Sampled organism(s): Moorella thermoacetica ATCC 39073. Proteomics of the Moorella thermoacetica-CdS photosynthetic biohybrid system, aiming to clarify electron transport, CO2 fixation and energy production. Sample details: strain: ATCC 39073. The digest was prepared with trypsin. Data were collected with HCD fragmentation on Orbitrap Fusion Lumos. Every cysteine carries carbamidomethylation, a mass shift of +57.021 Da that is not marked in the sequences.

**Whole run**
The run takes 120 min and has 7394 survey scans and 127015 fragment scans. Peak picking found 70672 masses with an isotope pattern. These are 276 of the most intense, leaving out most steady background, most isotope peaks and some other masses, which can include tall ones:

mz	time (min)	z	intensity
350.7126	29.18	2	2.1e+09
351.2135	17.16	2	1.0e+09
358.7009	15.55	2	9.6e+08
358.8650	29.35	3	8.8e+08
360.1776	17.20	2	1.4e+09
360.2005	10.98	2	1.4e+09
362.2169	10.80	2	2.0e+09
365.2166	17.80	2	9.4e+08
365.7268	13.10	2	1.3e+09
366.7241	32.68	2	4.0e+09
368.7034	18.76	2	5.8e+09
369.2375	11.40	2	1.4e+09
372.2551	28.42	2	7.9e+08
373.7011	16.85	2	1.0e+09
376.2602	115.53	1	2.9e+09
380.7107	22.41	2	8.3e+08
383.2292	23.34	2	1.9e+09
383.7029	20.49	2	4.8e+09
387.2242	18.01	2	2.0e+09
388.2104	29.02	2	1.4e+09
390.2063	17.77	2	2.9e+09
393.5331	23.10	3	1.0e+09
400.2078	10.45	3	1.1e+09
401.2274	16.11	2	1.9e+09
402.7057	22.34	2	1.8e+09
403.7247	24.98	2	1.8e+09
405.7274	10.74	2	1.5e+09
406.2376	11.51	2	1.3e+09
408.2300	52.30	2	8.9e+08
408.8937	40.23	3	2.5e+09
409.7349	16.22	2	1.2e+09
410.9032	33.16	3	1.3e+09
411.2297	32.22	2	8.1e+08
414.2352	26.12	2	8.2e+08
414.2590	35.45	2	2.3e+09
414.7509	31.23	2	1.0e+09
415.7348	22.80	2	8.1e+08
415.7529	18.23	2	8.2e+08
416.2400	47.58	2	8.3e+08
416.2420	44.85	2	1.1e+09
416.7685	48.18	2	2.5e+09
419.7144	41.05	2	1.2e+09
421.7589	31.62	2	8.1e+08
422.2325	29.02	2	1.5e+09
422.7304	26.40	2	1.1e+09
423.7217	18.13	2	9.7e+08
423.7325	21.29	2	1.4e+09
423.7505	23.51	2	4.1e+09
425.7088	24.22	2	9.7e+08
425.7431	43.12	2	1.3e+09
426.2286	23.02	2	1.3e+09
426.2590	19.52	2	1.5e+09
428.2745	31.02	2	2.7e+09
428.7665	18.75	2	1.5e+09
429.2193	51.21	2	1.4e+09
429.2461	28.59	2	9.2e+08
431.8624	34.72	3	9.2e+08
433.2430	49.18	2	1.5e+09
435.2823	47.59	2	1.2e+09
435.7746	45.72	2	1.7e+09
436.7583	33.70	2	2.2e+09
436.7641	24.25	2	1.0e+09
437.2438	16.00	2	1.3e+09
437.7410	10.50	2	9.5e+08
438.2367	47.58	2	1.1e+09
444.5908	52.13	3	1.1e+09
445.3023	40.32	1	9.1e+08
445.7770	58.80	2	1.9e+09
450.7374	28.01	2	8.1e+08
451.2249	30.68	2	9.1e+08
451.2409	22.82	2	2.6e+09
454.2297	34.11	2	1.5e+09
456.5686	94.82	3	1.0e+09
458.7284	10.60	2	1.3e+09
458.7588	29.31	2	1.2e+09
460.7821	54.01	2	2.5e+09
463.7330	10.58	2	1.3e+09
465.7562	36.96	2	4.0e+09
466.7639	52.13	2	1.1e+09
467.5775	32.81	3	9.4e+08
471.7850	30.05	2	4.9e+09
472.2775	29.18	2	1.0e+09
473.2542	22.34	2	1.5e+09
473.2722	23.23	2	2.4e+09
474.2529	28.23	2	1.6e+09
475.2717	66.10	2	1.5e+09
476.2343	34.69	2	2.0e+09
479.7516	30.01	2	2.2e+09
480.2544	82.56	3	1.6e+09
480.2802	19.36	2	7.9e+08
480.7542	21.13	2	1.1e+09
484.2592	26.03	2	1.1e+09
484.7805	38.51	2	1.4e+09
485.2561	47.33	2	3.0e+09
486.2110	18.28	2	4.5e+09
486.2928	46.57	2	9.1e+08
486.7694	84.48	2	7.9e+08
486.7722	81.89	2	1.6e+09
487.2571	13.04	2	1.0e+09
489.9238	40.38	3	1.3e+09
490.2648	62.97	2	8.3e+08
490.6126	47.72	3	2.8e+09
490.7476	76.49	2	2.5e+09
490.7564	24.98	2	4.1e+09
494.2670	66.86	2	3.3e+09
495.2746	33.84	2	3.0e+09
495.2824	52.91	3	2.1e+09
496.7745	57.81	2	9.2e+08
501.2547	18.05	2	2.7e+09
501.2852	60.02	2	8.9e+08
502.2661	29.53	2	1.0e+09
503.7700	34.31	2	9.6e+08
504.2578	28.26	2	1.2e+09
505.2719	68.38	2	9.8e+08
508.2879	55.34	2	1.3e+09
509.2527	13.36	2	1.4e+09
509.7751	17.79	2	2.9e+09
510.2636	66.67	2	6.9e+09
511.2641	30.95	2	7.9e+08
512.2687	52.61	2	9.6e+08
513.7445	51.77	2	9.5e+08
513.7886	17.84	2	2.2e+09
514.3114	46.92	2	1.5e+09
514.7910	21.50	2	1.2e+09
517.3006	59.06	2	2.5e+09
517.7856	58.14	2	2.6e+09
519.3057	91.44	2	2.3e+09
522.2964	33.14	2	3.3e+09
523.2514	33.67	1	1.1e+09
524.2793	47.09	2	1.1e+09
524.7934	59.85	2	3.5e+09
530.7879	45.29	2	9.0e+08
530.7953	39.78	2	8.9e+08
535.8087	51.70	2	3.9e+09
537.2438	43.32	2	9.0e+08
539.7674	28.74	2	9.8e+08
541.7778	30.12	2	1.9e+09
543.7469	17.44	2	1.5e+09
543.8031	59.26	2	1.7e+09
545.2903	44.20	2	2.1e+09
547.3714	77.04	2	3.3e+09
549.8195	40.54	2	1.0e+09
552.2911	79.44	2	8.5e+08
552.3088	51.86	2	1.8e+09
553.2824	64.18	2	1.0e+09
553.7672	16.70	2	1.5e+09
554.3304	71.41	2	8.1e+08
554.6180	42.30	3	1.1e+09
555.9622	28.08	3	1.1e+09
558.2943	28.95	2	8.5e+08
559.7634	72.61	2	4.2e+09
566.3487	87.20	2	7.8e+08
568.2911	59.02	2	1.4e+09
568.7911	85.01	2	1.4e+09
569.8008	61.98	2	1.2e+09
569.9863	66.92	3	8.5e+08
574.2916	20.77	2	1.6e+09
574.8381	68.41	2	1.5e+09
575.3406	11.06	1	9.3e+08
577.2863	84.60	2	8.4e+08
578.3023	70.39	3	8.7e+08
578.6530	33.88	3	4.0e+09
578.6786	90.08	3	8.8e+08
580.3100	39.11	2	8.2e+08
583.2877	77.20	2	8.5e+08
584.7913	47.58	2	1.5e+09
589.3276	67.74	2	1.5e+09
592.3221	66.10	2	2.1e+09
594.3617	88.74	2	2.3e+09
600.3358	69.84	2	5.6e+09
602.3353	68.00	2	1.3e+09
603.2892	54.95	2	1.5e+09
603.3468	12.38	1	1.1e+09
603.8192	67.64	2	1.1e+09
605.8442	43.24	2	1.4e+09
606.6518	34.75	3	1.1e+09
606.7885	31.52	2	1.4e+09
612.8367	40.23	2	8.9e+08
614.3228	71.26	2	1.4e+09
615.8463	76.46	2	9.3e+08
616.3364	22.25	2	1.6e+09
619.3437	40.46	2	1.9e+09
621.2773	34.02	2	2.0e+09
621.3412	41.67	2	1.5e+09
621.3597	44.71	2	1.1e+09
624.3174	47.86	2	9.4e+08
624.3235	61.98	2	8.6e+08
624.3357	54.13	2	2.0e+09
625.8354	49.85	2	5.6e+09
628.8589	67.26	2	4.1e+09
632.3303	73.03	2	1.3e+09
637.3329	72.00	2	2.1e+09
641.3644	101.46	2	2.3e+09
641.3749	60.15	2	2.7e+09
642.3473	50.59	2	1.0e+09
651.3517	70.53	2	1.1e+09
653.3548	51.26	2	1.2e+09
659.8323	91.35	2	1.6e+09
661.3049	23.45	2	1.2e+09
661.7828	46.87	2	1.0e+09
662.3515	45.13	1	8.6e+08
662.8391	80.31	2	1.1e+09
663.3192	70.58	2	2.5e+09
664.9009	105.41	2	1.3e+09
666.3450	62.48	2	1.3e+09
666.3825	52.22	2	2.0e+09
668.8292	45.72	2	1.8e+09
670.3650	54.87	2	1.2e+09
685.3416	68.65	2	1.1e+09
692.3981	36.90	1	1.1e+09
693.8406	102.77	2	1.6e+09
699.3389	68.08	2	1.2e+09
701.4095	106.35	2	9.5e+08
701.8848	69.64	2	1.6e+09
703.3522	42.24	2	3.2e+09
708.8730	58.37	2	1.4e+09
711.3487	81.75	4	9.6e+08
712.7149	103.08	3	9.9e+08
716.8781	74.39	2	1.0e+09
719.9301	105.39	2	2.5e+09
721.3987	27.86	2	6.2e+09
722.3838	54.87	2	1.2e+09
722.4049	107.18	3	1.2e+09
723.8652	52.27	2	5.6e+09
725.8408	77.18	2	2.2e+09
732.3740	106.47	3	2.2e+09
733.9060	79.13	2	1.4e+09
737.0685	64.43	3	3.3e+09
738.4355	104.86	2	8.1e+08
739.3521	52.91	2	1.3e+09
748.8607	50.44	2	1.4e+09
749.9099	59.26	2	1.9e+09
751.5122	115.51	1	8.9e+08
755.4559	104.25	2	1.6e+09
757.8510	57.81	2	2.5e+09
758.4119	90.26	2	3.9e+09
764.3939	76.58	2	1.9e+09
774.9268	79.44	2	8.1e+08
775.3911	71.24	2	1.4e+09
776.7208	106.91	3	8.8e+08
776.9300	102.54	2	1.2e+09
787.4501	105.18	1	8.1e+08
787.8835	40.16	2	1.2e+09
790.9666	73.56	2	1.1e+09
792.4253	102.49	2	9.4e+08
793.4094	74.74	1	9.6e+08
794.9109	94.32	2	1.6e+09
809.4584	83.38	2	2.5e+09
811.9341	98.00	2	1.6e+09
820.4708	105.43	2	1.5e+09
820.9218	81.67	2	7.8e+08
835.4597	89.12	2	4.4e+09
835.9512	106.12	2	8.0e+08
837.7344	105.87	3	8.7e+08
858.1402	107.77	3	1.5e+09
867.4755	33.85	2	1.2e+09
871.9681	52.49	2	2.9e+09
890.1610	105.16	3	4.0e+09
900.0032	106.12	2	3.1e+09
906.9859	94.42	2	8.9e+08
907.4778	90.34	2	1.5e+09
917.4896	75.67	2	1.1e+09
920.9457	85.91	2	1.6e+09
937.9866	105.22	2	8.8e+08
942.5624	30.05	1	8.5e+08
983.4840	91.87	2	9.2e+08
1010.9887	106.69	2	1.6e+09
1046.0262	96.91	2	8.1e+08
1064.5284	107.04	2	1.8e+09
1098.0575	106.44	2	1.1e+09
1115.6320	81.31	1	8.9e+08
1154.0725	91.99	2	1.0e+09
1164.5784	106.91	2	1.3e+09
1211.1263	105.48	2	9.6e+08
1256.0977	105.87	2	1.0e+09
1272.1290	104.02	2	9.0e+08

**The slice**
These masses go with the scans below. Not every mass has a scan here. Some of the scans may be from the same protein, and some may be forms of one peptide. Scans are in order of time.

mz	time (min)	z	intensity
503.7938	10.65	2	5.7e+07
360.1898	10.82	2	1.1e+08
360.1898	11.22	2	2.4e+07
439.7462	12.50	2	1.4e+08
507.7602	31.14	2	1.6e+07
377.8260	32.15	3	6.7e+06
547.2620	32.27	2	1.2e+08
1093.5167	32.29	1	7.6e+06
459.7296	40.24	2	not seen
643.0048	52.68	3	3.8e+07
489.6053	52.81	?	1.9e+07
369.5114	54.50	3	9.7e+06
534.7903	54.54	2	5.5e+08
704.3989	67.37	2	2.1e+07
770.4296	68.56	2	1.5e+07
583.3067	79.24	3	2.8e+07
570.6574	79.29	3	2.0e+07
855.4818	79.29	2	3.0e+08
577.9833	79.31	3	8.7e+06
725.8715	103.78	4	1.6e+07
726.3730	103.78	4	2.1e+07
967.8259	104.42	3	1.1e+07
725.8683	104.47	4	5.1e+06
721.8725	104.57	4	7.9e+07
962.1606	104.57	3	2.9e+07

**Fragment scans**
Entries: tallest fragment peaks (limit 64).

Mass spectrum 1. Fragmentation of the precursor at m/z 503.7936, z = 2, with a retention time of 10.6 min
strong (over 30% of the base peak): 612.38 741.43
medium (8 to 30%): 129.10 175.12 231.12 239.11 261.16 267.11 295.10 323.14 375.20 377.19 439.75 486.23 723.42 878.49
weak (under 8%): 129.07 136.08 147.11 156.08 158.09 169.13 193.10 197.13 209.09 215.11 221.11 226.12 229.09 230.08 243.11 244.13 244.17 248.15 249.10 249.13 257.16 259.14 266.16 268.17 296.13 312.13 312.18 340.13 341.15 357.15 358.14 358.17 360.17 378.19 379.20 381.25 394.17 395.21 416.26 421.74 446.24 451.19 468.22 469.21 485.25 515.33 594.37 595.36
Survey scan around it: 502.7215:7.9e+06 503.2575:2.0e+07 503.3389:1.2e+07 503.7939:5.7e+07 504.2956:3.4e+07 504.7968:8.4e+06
Peak labels:
175.12  y1+
416.26  y4+
515.33  y5+
612.38  y6+
741.43  y7+
878.49  y8+
439.75  y8++
266.16  b2+
395.21  b3+
158.09  y1-NH3+
215.11  y2-NH3+
595.36  y6-NH3+
723.42  y7-H2O+
248.15  b2-H2O+
249.13  b2-NH3+
377.19  b3-H2O+
169.13  internal-PV-CO
197.13  internal-PV
239.11  internal-HE-CO
249.10  internal-HE-H2O
267.11  internal-HE
268.17  internal-PVA
381.25  internal-PVAI
Suggested sequence: KHEPVAIGR (very strong, 99%)
Protein: Sulfide dehydrogenase (Flavoprotein) subunit SudA (Moth_1517, Q2RIB3)

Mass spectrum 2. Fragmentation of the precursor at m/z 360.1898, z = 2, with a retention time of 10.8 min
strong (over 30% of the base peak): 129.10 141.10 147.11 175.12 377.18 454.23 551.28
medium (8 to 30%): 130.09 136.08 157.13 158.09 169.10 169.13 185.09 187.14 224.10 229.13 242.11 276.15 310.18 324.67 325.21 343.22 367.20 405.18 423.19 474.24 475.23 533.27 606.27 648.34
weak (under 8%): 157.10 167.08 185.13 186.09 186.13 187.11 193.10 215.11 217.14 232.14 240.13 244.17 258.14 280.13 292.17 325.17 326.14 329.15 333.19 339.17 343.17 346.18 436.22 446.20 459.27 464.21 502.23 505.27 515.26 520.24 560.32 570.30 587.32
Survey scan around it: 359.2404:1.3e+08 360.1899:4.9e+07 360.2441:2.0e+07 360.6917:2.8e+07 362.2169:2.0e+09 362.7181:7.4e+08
Peak labels:
147.11  y1+
310.18  y2+
367.20  y3+
454.23  y4+
551.28  y5+
276.15  y5++
648.34  y6+
324.67  y6++
169.10  b2+
129.10  y1-H2O+
130.09  y1-NH3+
292.17  y2-H2O+
436.22  y4-H2O+
533.27  y5-H2O+
141.10  a2+
157.10  internal-PS-CO
167.08  internal-PS-H2O
185.09  internal-PS
224.10  internal-PSG-H2O
242.11  internal-PSG
339.17  internal-PPSG
405.18  internal-PSGY
502.23  internal-PPSGY
136.08  imm Y
Suggested sequence: APPSGYK (very strong, 99%)
Protein: Sulfide dehydrogenase (Flavoprotein) subunit SudA (Moth_1517, Q2RIB3)

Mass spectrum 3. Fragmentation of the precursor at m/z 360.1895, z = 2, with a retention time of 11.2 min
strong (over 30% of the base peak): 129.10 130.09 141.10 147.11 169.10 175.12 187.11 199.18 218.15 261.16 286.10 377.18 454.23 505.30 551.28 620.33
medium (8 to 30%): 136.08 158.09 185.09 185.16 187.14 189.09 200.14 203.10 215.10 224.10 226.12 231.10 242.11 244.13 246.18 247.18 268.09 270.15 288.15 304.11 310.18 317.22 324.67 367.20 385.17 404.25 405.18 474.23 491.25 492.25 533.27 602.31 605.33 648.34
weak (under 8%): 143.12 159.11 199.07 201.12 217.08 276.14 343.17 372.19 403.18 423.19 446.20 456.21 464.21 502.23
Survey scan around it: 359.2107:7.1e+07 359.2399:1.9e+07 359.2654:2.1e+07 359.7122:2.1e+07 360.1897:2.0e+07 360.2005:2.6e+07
The same precursor as scan 2 and at about the same time. The peaks in common include that scan's y1+, y2+, y3+, y4+, y5+, y5++, y6+ and y6++.
Peak labels:
147.11  y1+
310.18  y2+
367.20  y3+
454.23  y4+
551.28  y5+
276.14  y5++
648.34  y6+
324.67  y6++
169.10  b2+
129.10  y1-H2O+
130.09  y1-NH3+
533.27  y5-H2O+
141.10  a2+
224.10  internal-PSG-H2O
242.11  internal-PSG
405.18  internal-PSGY
502.23  internal-PPSGY
136.08  imm Y
Suggested sequence: APPSGYK (very strong, 99%)
Protein: Sulfide dehydrogenase (Flavoprotein) subunit SudA (Moth_1517, Q2RIB3)
Probable co-eluting peptide: VDTSVAK, charge 2, m/z 360.20; its peaks: b2+ 215.10, y2+ 218.15, y3+ 317.22, b4+ 403.18, y4+ 404.25, y5+ 505.30, y6+ 620.33

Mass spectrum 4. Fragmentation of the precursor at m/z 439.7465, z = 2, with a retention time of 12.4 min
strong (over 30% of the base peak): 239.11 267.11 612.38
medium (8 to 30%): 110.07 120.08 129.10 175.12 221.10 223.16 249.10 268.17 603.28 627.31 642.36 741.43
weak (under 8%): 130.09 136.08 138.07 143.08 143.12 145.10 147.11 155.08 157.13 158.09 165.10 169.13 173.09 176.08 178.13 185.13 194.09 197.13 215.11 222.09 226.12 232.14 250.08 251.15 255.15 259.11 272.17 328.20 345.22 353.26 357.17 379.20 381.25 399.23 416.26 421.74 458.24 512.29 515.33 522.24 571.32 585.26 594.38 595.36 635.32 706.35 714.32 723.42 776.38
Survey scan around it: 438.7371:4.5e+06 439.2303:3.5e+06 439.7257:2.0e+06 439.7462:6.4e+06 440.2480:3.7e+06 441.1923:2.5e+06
Compared with scan 1, this peptide measures about 128.09 Da lighter. Recurring here: scan 1's y1+, y4+, y5+, y6+ and y7+. Moved by the same mass: scan 1's b3+ to 267.11 (b2+ here).
Peak labels:
175.12  y1+
232.14  y2+
345.22  y3+
416.26  y4+
515.33  y5+
612.38  y6+
741.43  y7+
267.11  b2+
158.09  y1-NH3+
215.11  y2-NH3+
328.20  y3-NH3+
399.23  y4-NH3+
595.36  y6-NH3+
723.42  y7-H2O+
249.10  b2-H2O+
239.11  a2+
157.13  internal-AI-CO
169.13  internal-PV-CO
185.13  internal-AI
197.13  internal-PV
268.17  internal-PVA
381.25  internal-PVAI
110.07  imm H
Suggested sequence: HEPVAIGR (very strong, 99%)
Protein: Sulfide dehydrogenase (Flavoprotein) subunit SudA (Moth_1517, Q2RIB3)

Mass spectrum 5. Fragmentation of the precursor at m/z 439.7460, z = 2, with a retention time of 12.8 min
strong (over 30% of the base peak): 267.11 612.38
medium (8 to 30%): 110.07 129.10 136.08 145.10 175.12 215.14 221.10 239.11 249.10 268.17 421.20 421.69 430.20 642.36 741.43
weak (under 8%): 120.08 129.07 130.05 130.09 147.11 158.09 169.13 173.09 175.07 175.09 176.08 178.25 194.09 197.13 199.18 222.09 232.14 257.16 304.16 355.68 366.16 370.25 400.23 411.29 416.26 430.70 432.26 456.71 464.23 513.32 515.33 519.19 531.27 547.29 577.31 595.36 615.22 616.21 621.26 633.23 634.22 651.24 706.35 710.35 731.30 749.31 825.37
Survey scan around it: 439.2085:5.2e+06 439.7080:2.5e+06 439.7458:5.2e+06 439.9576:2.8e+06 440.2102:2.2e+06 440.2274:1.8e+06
The same precursor as scan 4 and at about the same time. Recurring here: that scan's b2+, y1+, y2+, y4+, y5+, y6+ and y7+.
Peak labels:
175.12  y1+
232.14  y2+
416.26  y4+
515.33  y5+
612.38  y6+
741.43  y7+
267.11  b2+
158.09  y1-NH3+
595.36  y6-NH3+
249.10  b2-H2O+
239.11  a2+
169.13  internal-PV-CO
197.13  internal-PV
268.17  internal-PVA
110.07  imm H
Suggested sequence: HEPVAIGR (very strong, 99%)
Protein: Sulfide dehydrogenase (Flavoprotein) subunit SudA (Moth_1517, Q2RIB3)

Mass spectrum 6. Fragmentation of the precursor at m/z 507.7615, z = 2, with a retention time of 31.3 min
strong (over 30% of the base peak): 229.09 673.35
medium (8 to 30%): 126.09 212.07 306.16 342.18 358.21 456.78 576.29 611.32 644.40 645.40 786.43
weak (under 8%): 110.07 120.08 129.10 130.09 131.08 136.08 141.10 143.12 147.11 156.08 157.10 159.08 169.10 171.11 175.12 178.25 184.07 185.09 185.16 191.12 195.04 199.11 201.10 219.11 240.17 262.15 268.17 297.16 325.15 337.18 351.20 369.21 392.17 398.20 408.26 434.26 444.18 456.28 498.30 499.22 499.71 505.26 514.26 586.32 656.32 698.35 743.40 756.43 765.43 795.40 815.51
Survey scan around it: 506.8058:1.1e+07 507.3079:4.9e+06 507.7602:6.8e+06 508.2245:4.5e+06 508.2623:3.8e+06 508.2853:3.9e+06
Peak labels:
175.12  y1+
392.17  y3+
505.26  y4+
576.29  y5+
673.35  y6+
337.18  y6++
786.43  y7+
229.09  b2+
342.18  b3+
656.32  y6-NH3+
212.07  b2-NH3+
325.15  b3-NH3+
201.10  a2+
141.10  internal-PA-CO
169.10  internal-PA
Suggested sequence: NNLPAICGR (very strong, 99%)
Protein: Sulfide dehydrogenase (Flavoprotein) subunit SudA (Moth_1517, Q2RIB3)

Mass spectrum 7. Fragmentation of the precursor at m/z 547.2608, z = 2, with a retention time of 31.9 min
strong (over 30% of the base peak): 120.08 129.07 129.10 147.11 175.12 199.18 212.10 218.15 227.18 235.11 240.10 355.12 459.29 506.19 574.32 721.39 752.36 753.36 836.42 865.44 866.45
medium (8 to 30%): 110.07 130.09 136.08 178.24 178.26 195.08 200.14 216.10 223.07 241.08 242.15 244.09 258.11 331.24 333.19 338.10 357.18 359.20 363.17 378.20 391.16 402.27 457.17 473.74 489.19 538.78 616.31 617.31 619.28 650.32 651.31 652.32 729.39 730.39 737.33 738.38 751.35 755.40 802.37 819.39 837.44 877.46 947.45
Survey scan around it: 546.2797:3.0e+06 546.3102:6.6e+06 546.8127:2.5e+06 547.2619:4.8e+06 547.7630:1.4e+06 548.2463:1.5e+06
Peak labels:
147.11  y1+
218.15  y2+
331.24  y3+
402.27  y4+
459.29  y5+
574.32  y6+
721.39  y7+
836.42  y8+
258.11  b2+
129.10  y1-H2O+
130.09  y1-NH3+
200.14  y2-H2O+
819.39  y8-NH3+
947.45  y9-NH3+
473.74  y9-H2O++
240.10  b2-H2O+
241.08  b2-NH3+
355.12  b3-H2O+
129.07  internal-GA
242.15  internal-GAI
244.09  internal-QD
357.18  internal-DGAI
391.16  internal-QDF
506.19  internal-QDFD
120.08  imm F
Suggested sequence: EQDFDGAIAK (very strong, 99%)
Protein: Sulfide dehydrogenase (Flavoprotein) subunit SudA (Moth_1517, Q2RIB3)
Probable co-eluting peptide: NTFIQEPSR, charge 2, m/z 546.28; its peaks: y1+ 175.12, b2+ 216.10, y3+ 359.20, b3+ 363.17, y5+ 616.31, y6+ 729.39

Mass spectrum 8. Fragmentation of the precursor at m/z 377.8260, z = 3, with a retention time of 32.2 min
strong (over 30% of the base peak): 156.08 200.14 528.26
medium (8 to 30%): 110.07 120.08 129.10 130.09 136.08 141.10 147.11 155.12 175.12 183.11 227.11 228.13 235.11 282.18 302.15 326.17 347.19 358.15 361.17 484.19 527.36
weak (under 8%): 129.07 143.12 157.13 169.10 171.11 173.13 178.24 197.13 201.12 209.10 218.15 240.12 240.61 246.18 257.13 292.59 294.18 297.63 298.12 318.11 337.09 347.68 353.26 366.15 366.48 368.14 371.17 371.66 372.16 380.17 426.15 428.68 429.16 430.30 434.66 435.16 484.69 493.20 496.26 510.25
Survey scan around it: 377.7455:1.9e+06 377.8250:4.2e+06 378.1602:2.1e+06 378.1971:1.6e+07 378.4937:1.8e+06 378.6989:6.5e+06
Peak labels:
147.11  y1+
218.15  y2+
380.17  y7++
129.10  y1-H2O+
130.09  y1-NH3+
200.14  y2-H2O+
201.12  y2-NH3+
297.63  y6-H2O++
298.12  y6-NH3++
371.17  y7-H2O++
371.66  y7-NH3++
428.68  y8-H2O++
429.16  y8-NH3++
493.20  y9-NH3++
372.16  p-NH3+++
120.08  imm F
Suggested sequence: EQDFDGAIAK with a calcium ion in place of two protons (+37.947 Da) (unlocalised) (very weak, 30%)
Protein: Sulfide dehydrogenase (Flavoprotein) subunit SudA (Moth_1517, Q2RIB3), if the peptide is right

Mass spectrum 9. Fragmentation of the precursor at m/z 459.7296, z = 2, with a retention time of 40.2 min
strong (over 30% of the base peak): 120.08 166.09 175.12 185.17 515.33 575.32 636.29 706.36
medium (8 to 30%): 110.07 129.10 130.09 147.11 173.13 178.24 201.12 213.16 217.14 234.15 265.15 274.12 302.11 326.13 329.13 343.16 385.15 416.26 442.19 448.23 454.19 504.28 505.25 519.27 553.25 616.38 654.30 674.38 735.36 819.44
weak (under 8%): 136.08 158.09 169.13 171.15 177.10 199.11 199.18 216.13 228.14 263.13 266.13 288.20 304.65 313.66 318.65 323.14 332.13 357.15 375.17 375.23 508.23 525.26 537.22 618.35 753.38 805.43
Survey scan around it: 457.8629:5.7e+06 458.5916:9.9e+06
Peak labels:
166.09  y1+
265.15  y2+
326.13  b3+
454.19  b4+
553.25  b5+
654.30  b6+
753.38  b7+
575.32  y5-H2O+
636.29  b6-H2O+
318.65  b6-H2O++
735.36  b7-H2O+
525.26  a5+
323.14  internal-GHQ
110.07  imm H
120.08  imm F
Suggested sequence: MGHQVTVF (very strong, 98%)
Protein: Sulfide dehydrogenase (Flavoprotein) subunit SudA (Moth_1517, Q2RIB3)

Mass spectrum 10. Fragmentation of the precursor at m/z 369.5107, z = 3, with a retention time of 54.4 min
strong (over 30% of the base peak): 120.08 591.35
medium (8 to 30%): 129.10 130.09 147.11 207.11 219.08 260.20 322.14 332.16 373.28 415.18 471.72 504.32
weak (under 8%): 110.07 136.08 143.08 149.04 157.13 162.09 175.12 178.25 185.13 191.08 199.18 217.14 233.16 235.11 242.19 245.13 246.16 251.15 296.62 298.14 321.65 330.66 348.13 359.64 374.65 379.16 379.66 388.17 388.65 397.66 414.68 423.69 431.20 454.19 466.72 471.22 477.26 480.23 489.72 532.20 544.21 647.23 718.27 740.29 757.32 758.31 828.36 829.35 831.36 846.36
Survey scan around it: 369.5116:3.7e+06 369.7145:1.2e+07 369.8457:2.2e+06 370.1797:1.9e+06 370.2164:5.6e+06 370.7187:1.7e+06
Peak labels:
147.11  y1+
388.17  y6++
846.36  y7+
423.69  y7++
480.23  y8++
129.10  y1-H2O+
130.09  y1-NH3+
757.32  y6-H2O+
758.31  y6-NH3+
379.16  y6-H2O++
379.66  y6-NH3++
828.36  y7-H2O+
829.35  y7-NH3+
414.68  y7-H2O++
415.18  y7-NH3++
471.22  y8-H2O++
471.72  y8-NH3++
233.16  a2+
157.13  internal-LA-CO
185.13  internal-LA
120.08  imm F
136.08  imm Y
Suggested sequence: FLADYQLAK and a calcium ion in place of two protons (+37.947 Da), position not fixed by the fragments (strong, 85%) / FLADYQALK plus a calcium ion in place of two protons (+37.947 Da), site not determined (very weak, 5%)
Protein: Sulfide dehydrogenase (Flavoprotein) subunit SudA (Moth_1517, Q2RIB3)

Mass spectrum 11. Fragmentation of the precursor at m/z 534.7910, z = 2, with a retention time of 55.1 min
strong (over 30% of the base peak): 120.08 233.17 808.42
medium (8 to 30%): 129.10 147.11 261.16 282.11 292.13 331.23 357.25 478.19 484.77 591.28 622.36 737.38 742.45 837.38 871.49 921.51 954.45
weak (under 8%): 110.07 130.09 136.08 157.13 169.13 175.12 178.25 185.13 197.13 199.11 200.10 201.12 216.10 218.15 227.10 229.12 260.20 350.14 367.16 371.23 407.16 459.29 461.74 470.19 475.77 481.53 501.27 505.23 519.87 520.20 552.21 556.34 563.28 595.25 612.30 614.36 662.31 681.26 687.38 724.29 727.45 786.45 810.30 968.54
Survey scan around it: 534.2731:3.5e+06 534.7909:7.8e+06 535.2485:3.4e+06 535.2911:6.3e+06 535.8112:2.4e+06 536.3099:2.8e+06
Peak labels:
147.11  y1+
218.15  y2+
331.23  y3+
459.29  y4+
622.36  y5+
737.38  y6+
808.42  y7+
921.51  y8+
261.16  b2+
129.10  y1-H2O+
130.09  y1-NH3+
201.12  y2-NH3+
233.17  a2+
157.13  internal-LA-CO
185.13  internal-LA
292.13  internal-YQ
350.14  internal-ADY
407.16  internal-DYQ
478.19  internal-ADYQ
120.08  imm F
136.08  imm Y
Suggested sequence: FLADYQLAK (very strong, 99%)
Protein: Sulfide dehydrogenase (Flavoprotein) subunit SudA (Moth_1517, Q2RIB3)

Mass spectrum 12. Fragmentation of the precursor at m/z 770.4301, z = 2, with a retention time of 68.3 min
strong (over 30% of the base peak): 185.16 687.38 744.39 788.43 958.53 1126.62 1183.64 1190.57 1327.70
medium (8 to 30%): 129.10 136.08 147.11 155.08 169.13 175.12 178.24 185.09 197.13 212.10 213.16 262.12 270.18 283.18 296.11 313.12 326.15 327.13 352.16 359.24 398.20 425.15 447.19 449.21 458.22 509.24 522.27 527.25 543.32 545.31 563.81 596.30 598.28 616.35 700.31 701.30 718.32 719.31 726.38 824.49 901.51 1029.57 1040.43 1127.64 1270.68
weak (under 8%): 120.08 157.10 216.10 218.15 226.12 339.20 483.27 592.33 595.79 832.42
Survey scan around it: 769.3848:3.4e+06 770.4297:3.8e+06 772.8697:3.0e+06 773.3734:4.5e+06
Peak labels:
175.12  y1+
359.24  y3+
687.38  y7+
788.43  y8+
901.51  y9+
958.53  y10+
1029.57  y11+
1126.62  y12+
563.81  y12++
1183.64  y13+
592.33  y13++
1270.68  y14+
1327.70  y15+
213.16  b2+
270.18  b3+
339.20  b4-H2O+
185.16  a2+
155.08  internal-GP
226.12  internal-GPA
Suggested sequence: VIGSGPAGLTAAADLAR (very strong, 99%)
Protein: Sulfide dehydrogenase (Flavoprotein) subunit SudA (Moth_1517, Q2RIB3)

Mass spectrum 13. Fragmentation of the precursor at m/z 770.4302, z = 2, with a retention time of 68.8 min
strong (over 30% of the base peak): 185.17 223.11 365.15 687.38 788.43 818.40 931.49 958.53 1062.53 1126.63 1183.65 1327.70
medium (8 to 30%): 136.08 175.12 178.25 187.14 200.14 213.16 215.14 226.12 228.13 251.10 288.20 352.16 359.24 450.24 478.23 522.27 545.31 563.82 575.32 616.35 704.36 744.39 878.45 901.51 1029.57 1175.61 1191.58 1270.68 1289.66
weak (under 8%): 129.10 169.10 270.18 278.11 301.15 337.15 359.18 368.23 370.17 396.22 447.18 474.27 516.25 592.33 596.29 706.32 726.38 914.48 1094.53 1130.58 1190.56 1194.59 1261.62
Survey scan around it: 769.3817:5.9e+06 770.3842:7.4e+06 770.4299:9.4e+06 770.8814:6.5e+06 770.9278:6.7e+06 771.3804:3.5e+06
The same precursor as scan 12. Recurring here: that scan's y10+, y11+, y12+, y12++, y13+, y13++, y14+ and y15+.
Peak labels:
175.12  y1+
359.24  y3+
474.27  y4+
545.31  y5+
616.35  y6+
687.38  y7+
788.43  y8+
901.51  y9+
958.53  y10+
1029.57  y11+
1126.63  y12+
563.82  y12++
1183.65  y13+
592.33  y13++
1270.68  y14+
1327.70  y15+
213.16  b2+
270.18  b3+
396.22  b5-H2O+
185.17  a2+
169.10  internal-PA
187.14  internal-LT-CO
215.14  internal-LT
226.12  internal-GPA
Suggested sequence: VIGSGPAGLTAAADLAR (very strong, 99%)
Protein: Sulfide dehydrogenase (Flavoprotein) subunit SudA (Moth_1517, Q2RIB3)

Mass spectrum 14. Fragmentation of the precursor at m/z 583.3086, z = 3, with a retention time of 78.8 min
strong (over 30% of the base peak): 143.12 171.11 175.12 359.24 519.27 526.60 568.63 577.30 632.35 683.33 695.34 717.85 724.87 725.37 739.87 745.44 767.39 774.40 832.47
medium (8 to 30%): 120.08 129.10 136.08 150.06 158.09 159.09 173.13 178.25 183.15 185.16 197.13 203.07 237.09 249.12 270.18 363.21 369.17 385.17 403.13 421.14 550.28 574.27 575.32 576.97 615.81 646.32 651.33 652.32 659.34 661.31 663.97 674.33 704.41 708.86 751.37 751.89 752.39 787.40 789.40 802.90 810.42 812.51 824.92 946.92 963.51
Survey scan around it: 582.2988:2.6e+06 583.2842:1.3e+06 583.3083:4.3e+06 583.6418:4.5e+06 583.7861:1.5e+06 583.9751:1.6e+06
Peak labels:
175.12  y1+
359.24  y3+
683.33  y15++
739.87  y16++
789.40  y17++
526.60  y17+++
824.92  y18++
550.28  y18+++
171.11  b2+
270.18  b3+
158.09  y1-NH3+
674.33  y15-H2O++
143.12  a2+
577.30  p-H2O+++
Suggested sequence: VAVIGSGPAGLTAAADLAR with a potassium ion in place of a proton (+37.956 Da); the site is not settled (weak, 40%)
Protein: Sulfide dehydrogenase (Flavoprotein) subunit SudA (Moth_1517, Q2RIB3), if the peptide is right

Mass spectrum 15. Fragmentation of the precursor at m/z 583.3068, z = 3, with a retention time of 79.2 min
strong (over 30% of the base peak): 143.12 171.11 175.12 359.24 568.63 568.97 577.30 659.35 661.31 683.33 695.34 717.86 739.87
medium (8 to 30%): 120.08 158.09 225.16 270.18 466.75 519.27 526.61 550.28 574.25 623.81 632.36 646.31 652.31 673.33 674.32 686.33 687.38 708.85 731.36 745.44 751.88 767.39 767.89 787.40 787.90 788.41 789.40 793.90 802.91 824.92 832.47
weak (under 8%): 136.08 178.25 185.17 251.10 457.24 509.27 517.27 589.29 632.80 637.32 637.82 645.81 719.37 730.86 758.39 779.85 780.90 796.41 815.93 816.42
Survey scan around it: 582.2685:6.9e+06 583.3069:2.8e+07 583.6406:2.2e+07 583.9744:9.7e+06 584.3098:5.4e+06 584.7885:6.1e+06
Peak labels: no assignments
Suggested sequence: no reliable match

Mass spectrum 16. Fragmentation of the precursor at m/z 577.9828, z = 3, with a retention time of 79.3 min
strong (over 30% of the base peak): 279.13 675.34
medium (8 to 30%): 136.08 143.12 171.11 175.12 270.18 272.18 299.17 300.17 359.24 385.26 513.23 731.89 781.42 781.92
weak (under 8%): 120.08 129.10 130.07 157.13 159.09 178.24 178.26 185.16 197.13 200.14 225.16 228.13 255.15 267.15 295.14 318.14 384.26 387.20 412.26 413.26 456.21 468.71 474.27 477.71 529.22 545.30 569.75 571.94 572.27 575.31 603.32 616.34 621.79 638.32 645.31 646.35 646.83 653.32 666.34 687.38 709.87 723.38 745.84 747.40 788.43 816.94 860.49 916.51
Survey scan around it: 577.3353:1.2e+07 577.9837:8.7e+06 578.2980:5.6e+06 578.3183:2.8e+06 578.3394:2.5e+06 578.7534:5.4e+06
Peak labels: no assignments
Suggested sequence: unassigned

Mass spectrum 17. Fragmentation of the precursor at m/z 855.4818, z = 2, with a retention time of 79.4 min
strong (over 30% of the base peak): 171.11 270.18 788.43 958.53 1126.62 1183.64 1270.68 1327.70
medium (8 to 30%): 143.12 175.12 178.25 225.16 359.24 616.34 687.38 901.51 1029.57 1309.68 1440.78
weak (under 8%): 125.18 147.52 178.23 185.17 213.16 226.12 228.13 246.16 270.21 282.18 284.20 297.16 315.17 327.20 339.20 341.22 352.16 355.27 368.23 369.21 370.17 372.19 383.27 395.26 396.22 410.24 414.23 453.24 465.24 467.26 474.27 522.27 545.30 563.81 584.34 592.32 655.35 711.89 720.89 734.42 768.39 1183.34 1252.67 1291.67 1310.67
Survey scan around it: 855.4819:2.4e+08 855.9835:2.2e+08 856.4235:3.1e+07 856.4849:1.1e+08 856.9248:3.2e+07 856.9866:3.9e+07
Against scan 13, this peptide measures about 170.10 Da heavier. The peaks in common include scan 13's y10+, y11+, y12+, y12++, y13+, y13++, y14+ and y15+. Shifted by that mass: scan 13's b2+ to 383.27 (b4+ here).
Peak labels:
175.12  y1+
246.16  y2+
359.24  y3+
474.27  y4+
545.30  y5+
616.34  y6+
687.38  y7+
788.43  y8+
901.51  y9+
958.53  y10+
1029.57  y11+
1126.62  y12+
563.81  y12++
1183.64  y13+
592.32  y13++
1270.68  y14+
1327.70  y15+
1440.78  y16+
720.89  y16++
171.11  b2+
270.18  b3+
383.27  b4+
584.34  b7+
1252.67  y14-H2O+
1309.68  y15-H2O+
1310.67  y15-NH3+
655.35  y15-H2O++
711.89  y16-H2O++
734.42  b9-H2O+
143.12  a2+
355.27  a4+
185.17  internal-VI-CO
213.16  internal-VI
226.12  internal-GPA
284.20  internal-AVI
315.17  internal-IGSG
339.20  internal-PAGL
341.22  internal-AVIG
Suggested sequence: VAVIGSGPAGLTAAADLAR (very strong, 99%)
Protein: Sulfide dehydrogenase (Flavoprotein) subunit SudA (Moth_1517, Q2RIB3)

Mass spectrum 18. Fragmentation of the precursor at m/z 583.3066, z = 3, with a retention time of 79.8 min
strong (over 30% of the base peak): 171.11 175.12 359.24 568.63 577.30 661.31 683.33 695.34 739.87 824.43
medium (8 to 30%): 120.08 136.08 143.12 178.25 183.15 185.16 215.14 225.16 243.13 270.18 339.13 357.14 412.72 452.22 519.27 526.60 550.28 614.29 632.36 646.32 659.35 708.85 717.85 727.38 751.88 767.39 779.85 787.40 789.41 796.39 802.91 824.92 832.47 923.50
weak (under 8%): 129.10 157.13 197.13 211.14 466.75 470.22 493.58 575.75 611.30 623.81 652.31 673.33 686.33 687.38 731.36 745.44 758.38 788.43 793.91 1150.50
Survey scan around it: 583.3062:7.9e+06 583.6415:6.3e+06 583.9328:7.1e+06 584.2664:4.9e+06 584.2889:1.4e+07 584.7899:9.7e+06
Peak labels: no assignments
Suggested sequence: not identified

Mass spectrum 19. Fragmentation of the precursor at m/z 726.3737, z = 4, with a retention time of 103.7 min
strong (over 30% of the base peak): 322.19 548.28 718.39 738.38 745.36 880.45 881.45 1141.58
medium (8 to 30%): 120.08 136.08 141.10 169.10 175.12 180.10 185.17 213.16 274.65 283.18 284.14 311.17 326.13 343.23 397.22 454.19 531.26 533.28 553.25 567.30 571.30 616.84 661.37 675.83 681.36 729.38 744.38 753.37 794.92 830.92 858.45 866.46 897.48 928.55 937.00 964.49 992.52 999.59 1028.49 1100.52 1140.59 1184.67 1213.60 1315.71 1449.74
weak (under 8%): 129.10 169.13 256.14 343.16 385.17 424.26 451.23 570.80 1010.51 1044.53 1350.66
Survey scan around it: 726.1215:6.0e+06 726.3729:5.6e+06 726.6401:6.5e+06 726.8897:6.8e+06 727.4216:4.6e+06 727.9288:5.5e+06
Peak labels:
175.12  y1+
322.19  y2+
451.23  y3+
548.28  y4+
274.65  y4++
661.37  y5+
718.39  y6+
881.45  y7+
1028.49  y8+
1141.58  y9+
571.30  y9++
326.13  b3+
454.19  b4+
553.25  b5+
753.37  b7+
1100.52  b10+
1213.60  b11+
1350.66  b12+
675.83  b12++
1449.74  b13+
830.92  b16++
880.45  b17++
937.00  b18++
1010.51  b19++
531.26  y4-NH3+
964.49  y8-CH4SO+
185.17  internal-VL-CO
213.16  internal-VL
311.17  internal-VPGG
424.26  internal-PGGVL
120.08  imm F
136.08  imm Y
Suggested sequence: MGHQVTVFEALHVPGGVLM[Oxidation]YGIPEFR isolated at M+2 (very strong, 99%)
Protein: Sulfide dehydrogenase (Flavoprotein) subunit SudA (Moth_1517, Q2RIB3)

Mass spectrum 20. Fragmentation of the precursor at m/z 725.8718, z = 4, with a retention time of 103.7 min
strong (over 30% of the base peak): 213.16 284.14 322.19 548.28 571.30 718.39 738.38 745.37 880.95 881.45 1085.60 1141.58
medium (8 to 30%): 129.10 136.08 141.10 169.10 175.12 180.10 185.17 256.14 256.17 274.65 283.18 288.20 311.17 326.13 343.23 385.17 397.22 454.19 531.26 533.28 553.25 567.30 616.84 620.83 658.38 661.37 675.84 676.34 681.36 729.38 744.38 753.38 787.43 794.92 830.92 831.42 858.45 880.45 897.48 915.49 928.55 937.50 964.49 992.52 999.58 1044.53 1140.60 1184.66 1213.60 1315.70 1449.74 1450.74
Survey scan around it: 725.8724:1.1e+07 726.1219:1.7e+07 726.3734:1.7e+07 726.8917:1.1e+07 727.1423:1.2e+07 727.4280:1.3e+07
Compared with scan 9, this peptide measures about 1982.01 Da heavier. The peaks in common include that scan's b3+, b4+, b5+ and b7+.
Peak labels:
175.12  y1+
322.19  y2+
548.28  y4+
274.65  y4++
661.37  y5+
718.39  y6+
881.45  y7+
1141.58  y9+
571.30  y9++
620.83  y10++
326.13  b3+
454.19  b4+
553.25  b5+
753.38  b7+
1213.60  b11+
675.84  b12++
1449.74  b13+
830.92  b16++
880.45  b17++
531.26  y4-NH3+
964.49  y8-CH4SO+
1450.74  p++
185.17  internal-VL-CO
213.16  internal-VL
311.17  internal-VPGG
136.08  imm Y
676.34  b12++ M+1
831.42  b16++ M+1
880.95  b17++ M+1
Suggested sequence: MGHQVTVFEALHVPGGVLM[Oxidation]YGIPEFR (very strong, 99%)
Protein: Sulfide dehydrogenase (Flavoprotein) subunit SudA (Moth_1517, Q2RIB3)

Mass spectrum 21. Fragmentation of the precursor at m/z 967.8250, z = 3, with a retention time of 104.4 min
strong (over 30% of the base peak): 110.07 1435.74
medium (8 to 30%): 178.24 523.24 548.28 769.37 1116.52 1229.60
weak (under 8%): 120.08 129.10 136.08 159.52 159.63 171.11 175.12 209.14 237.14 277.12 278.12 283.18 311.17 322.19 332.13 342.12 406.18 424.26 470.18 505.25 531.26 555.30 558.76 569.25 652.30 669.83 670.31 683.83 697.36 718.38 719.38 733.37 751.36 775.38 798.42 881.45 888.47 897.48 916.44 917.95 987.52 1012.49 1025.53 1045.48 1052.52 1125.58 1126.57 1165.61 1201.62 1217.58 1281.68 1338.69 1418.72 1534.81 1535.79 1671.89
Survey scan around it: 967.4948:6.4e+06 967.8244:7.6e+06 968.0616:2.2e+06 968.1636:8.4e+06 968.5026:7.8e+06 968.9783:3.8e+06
Peak labels:
175.12  y1+
322.19  y2+
548.28  y4+
718.38  y6+
881.45  y7+
1012.49  y8+
1125.58  y9+
1338.69  y12+
1435.74  y13+
1534.81  y14+
342.12  b3+
470.18  b4+
569.25  b5+
769.37  b7+
916.44  b8+
1045.48  b9+
523.24  b9++
1116.52  b10+
558.76  b10++
1229.60  b11+
683.83  b12++
733.37  b13++
531.26  y4-NH3+
1418.72  y13-NH3+
278.12  b3-CH4SO+
406.18  b4-CH4SO+
505.25  b5-CH4SO+
751.36  b7-H2O+
1052.52  b10-CH4SO+
1165.61  b11-CH4SO+
171.11  internal-GI
209.14  internal-HV-CO
237.14  internal-HV
277.12  internal-FE
311.17  internal-VPGG
424.26  internal-PGGVL
555.30  internal-PGGVLM
110.07  imm H
120.08  imm F
136.08  imm Y
Suggested sequence: M[Oxidation]GHQVTVFEALHVPGGVLMYGIPEFR isolated at M+1 (very strong, 99%)
Protein: Sulfide dehydrogenase (Flavoprotein) subunit SudA (Moth_1517, Q2RIB3)

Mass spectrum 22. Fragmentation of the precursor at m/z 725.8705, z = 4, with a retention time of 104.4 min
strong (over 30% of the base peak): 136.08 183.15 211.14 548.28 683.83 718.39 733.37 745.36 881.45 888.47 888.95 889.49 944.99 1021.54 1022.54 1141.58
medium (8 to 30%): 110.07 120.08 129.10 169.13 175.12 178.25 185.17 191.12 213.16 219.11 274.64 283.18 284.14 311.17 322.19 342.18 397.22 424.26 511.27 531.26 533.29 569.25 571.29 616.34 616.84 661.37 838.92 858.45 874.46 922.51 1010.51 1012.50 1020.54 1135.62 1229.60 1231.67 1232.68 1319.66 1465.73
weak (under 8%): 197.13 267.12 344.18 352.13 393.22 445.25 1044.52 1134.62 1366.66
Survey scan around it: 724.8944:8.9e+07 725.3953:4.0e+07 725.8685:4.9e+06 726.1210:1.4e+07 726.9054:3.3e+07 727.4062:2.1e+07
Same precursor as scan 20. A modification may sit on another residue here, which would move the fragments between the two sites. Recurring here: scan 20's y1+, y2+, y4+, y4++, y5+, y6+ and y7+.
Peak labels:
175.12  y1+
322.19  y2+
548.28  y4+
274.64  y4++
661.37  y5+
718.39  y6+
881.45  y7+
1012.50  y8+
569.25  b5+
1229.60  b11+
1366.66  b12+
683.83  b12++
1465.73  b13+
733.37  b13++
838.92  b16++
944.99  b18++
1010.51  b19++
531.26  y4-NH3+
311.17  internal-VPGG
352.13  internal-MYG
424.26  internal-PGGVL
110.07  imm H
120.08  imm F
136.08  imm Y
Suggested sequence: M[Oxidation]GHQVTVFEALHVPGGVLMYGIPEFR (strong, 90%)
Protein: Sulfide dehydrogenase (Flavoprotein) subunit SudA (Moth_1517, Q2RIB3)

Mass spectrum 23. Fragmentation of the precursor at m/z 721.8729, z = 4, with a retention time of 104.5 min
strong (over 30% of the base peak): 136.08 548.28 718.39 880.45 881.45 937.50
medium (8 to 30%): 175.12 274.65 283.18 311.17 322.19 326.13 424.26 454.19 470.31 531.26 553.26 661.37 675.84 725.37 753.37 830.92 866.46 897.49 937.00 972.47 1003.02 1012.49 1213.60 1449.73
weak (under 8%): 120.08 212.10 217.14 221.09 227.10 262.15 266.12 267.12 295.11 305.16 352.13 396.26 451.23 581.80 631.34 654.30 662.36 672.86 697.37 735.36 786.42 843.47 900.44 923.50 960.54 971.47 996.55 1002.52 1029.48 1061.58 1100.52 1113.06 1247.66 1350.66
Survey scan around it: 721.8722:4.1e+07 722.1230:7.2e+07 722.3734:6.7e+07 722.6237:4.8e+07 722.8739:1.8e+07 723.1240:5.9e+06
Against scan 22, this peptide measures about 15.99 Da lighter. Recurring here: scan 22's y1+, y2+, y4+, y4++, y5+, y6+, y7+ and y8+. Shifted by that mass, divided by the ion's charge: scan 22's b5+ to 553.26, b11+ to 1213.60, b12+ to 1350.66, b12++ to 675.84, b13+ to 1449.73.
Peak labels:
175.12  y1+
322.19  y2+
451.23  y3+
548.28  y4+
274.65  y4++
661.37  y5+
718.39  y6+
881.45  y7+
1012.49  y8+
326.13  b3+
454.19  b4+
553.26  b5+
654.30  b6+
753.37  b7+
900.44  b8+
1029.48  b9+
1100.52  b10+
1213.60  b11+
1350.66  b12+
675.84  b12++
1449.73  b13+
725.37  b13++
830.92  b16++
880.45  b17++
937.00  b18++
1002.52  b19++
305.16  y2-NH3+
531.26  y4-NH3+
735.36  b7-H2O+
212.10  internal-PGG
221.09  internal-YG
227.10  internal-PE
266.12  internal-HQ
267.12  internal-MY-CO
295.11  internal-MY
311.17  internal-VPGG
352.13  internal-MYG
424.26  internal-PGGVL
120.08  imm F
136.08  imm Y
937.50  b18++ M+1
1003.02  b19++ M+1
Suggested sequence: MGHQVTVFEALHVPGGVLMYGIPEFR (very strong, 99%)
Protein: Sulfide dehydrogenase (Flavoprotein) subunit SudA (Moth_1517, Q2RIB3)

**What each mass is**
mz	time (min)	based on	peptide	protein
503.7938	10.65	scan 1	KHEPVAIGR	Sulfide dehydrogenase (Flavoprotein) subunit SudA (Q2RIB3)
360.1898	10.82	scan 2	APPSGYK	Sulfide dehydrogenase (Flavoprotein) subunit SudA (Q2RIB3)
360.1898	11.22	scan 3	APPSGYK	Sulfide dehydrogenase (Flavoprotein) subunit SudA (Q2RIB3)
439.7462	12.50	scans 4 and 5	HEPVAIGR	Sulfide dehydrogenase (Flavoprotein) subunit SudA (Q2RIB3)
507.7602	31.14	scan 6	NNLPAICGR	Sulfide dehydrogenase (Flavoprotein) subunit SudA (Q2RIB3)
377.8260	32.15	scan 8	EQDFDGAIAK plus a calcium ion in place of two protons (+37.947 Da), site not determined (only a guess)	Sulfide dehydrogenase (Flavoprotein) subunit SudA (Q2RIB3), if the peptide is right
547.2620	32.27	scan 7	EQDFDGAIAK	Sulfide dehydrogenase (Flavoprotein) subunit SudA (Q2RIB3)
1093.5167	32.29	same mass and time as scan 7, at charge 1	EQDFDGAIAK	Sulfide dehydrogenase (Flavoprotein) subunit SudA (Q2RIB3)
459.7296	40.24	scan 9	MGHQVTVF	Sulfide dehydrogenase (Flavoprotein) subunit SudA (Q2RIB3)
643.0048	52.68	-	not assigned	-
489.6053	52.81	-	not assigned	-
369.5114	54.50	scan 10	FLADYQLAK + a calcium ion in place of two protons (+37.947 Da) (site open)	Sulfide dehydrogenase (Flavoprotein) subunit SudA (Q2RIB3)
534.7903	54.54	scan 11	FLADYQLAK	Sulfide dehydrogenase (Flavoprotein) subunit SudA (Q2RIB3)
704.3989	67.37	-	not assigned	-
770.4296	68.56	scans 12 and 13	VIGSGPAGLTAAADLAR	Sulfide dehydrogenase (Flavoprotein) subunit SudA (Q2RIB3)
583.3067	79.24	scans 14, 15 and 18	VAVIGSGPAGLTAAADLAR plus a potassium ion in place of a proton (+37.956 Da), site not determined (only a guess)	Sulfide dehydrogenase (Flavoprotein) subunit SudA (Q2RIB3), if the peptide is right
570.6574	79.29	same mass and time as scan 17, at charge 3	VAVIGSGPAGLTAAADLAR	Sulfide dehydrogenase (Flavoprotein) subunit SudA (Q2RIB3)
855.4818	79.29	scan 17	VAVIGSGPAGLTAAADLAR	Sulfide dehydrogenase (Flavoprotein) subunit SudA (Q2RIB3)
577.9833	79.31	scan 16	not assigned	-
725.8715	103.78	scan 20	MGHQVTVFEALHVPGGVLM[Oxidation]YGIPEFR	Sulfide dehydrogenase (Flavoprotein) subunit SudA (Q2RIB3)
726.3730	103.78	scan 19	MGHQVTVFEALHVPGGVLM[Oxidation]YGIPEFR isolated at M+2	Sulfide dehydrogenase (Flavoprotein) subunit SudA (Q2RIB3)
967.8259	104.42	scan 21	M[Oxidation]GHQVTVFEALHVPGGVLMYGIPEFR isolated at M+1	Sulfide dehydrogenase (Flavoprotein) subunit SudA (Q2RIB3)
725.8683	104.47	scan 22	M[Oxidation]GHQVTVFEALHVPGGVLMYGIPEFR	Sulfide dehydrogenase (Flavoprotein) subunit SudA (Q2RIB3)
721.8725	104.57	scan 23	MGHQVTVFEALHVPGGVLMYGIPEFR	Sulfide dehydrogenase (Flavoprotein) subunit SudA (Q2RIB3)
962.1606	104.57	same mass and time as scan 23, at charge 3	MGHQVTVFEALHVPGGVLMYGIPEFR	Sulfide dehydrogenase (Flavoprotein) subunit SudA (Q2RIB3)

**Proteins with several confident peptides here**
- Scans 1, 2, 3, 4, 5, 6, 7, 9, 10, 11, 12, 13, 17, 19, 20, 21, 22 and 23: 10 peptides of Sulfide dehydrogenase (Flavoprotein) subunit SudA (Moth_1517, Q2RIB3). These scans cover residues 68-77, 82-90, 107-115, 119-127 and 136-187 of its 463 residues. Scans 8 and 14 may belong here too.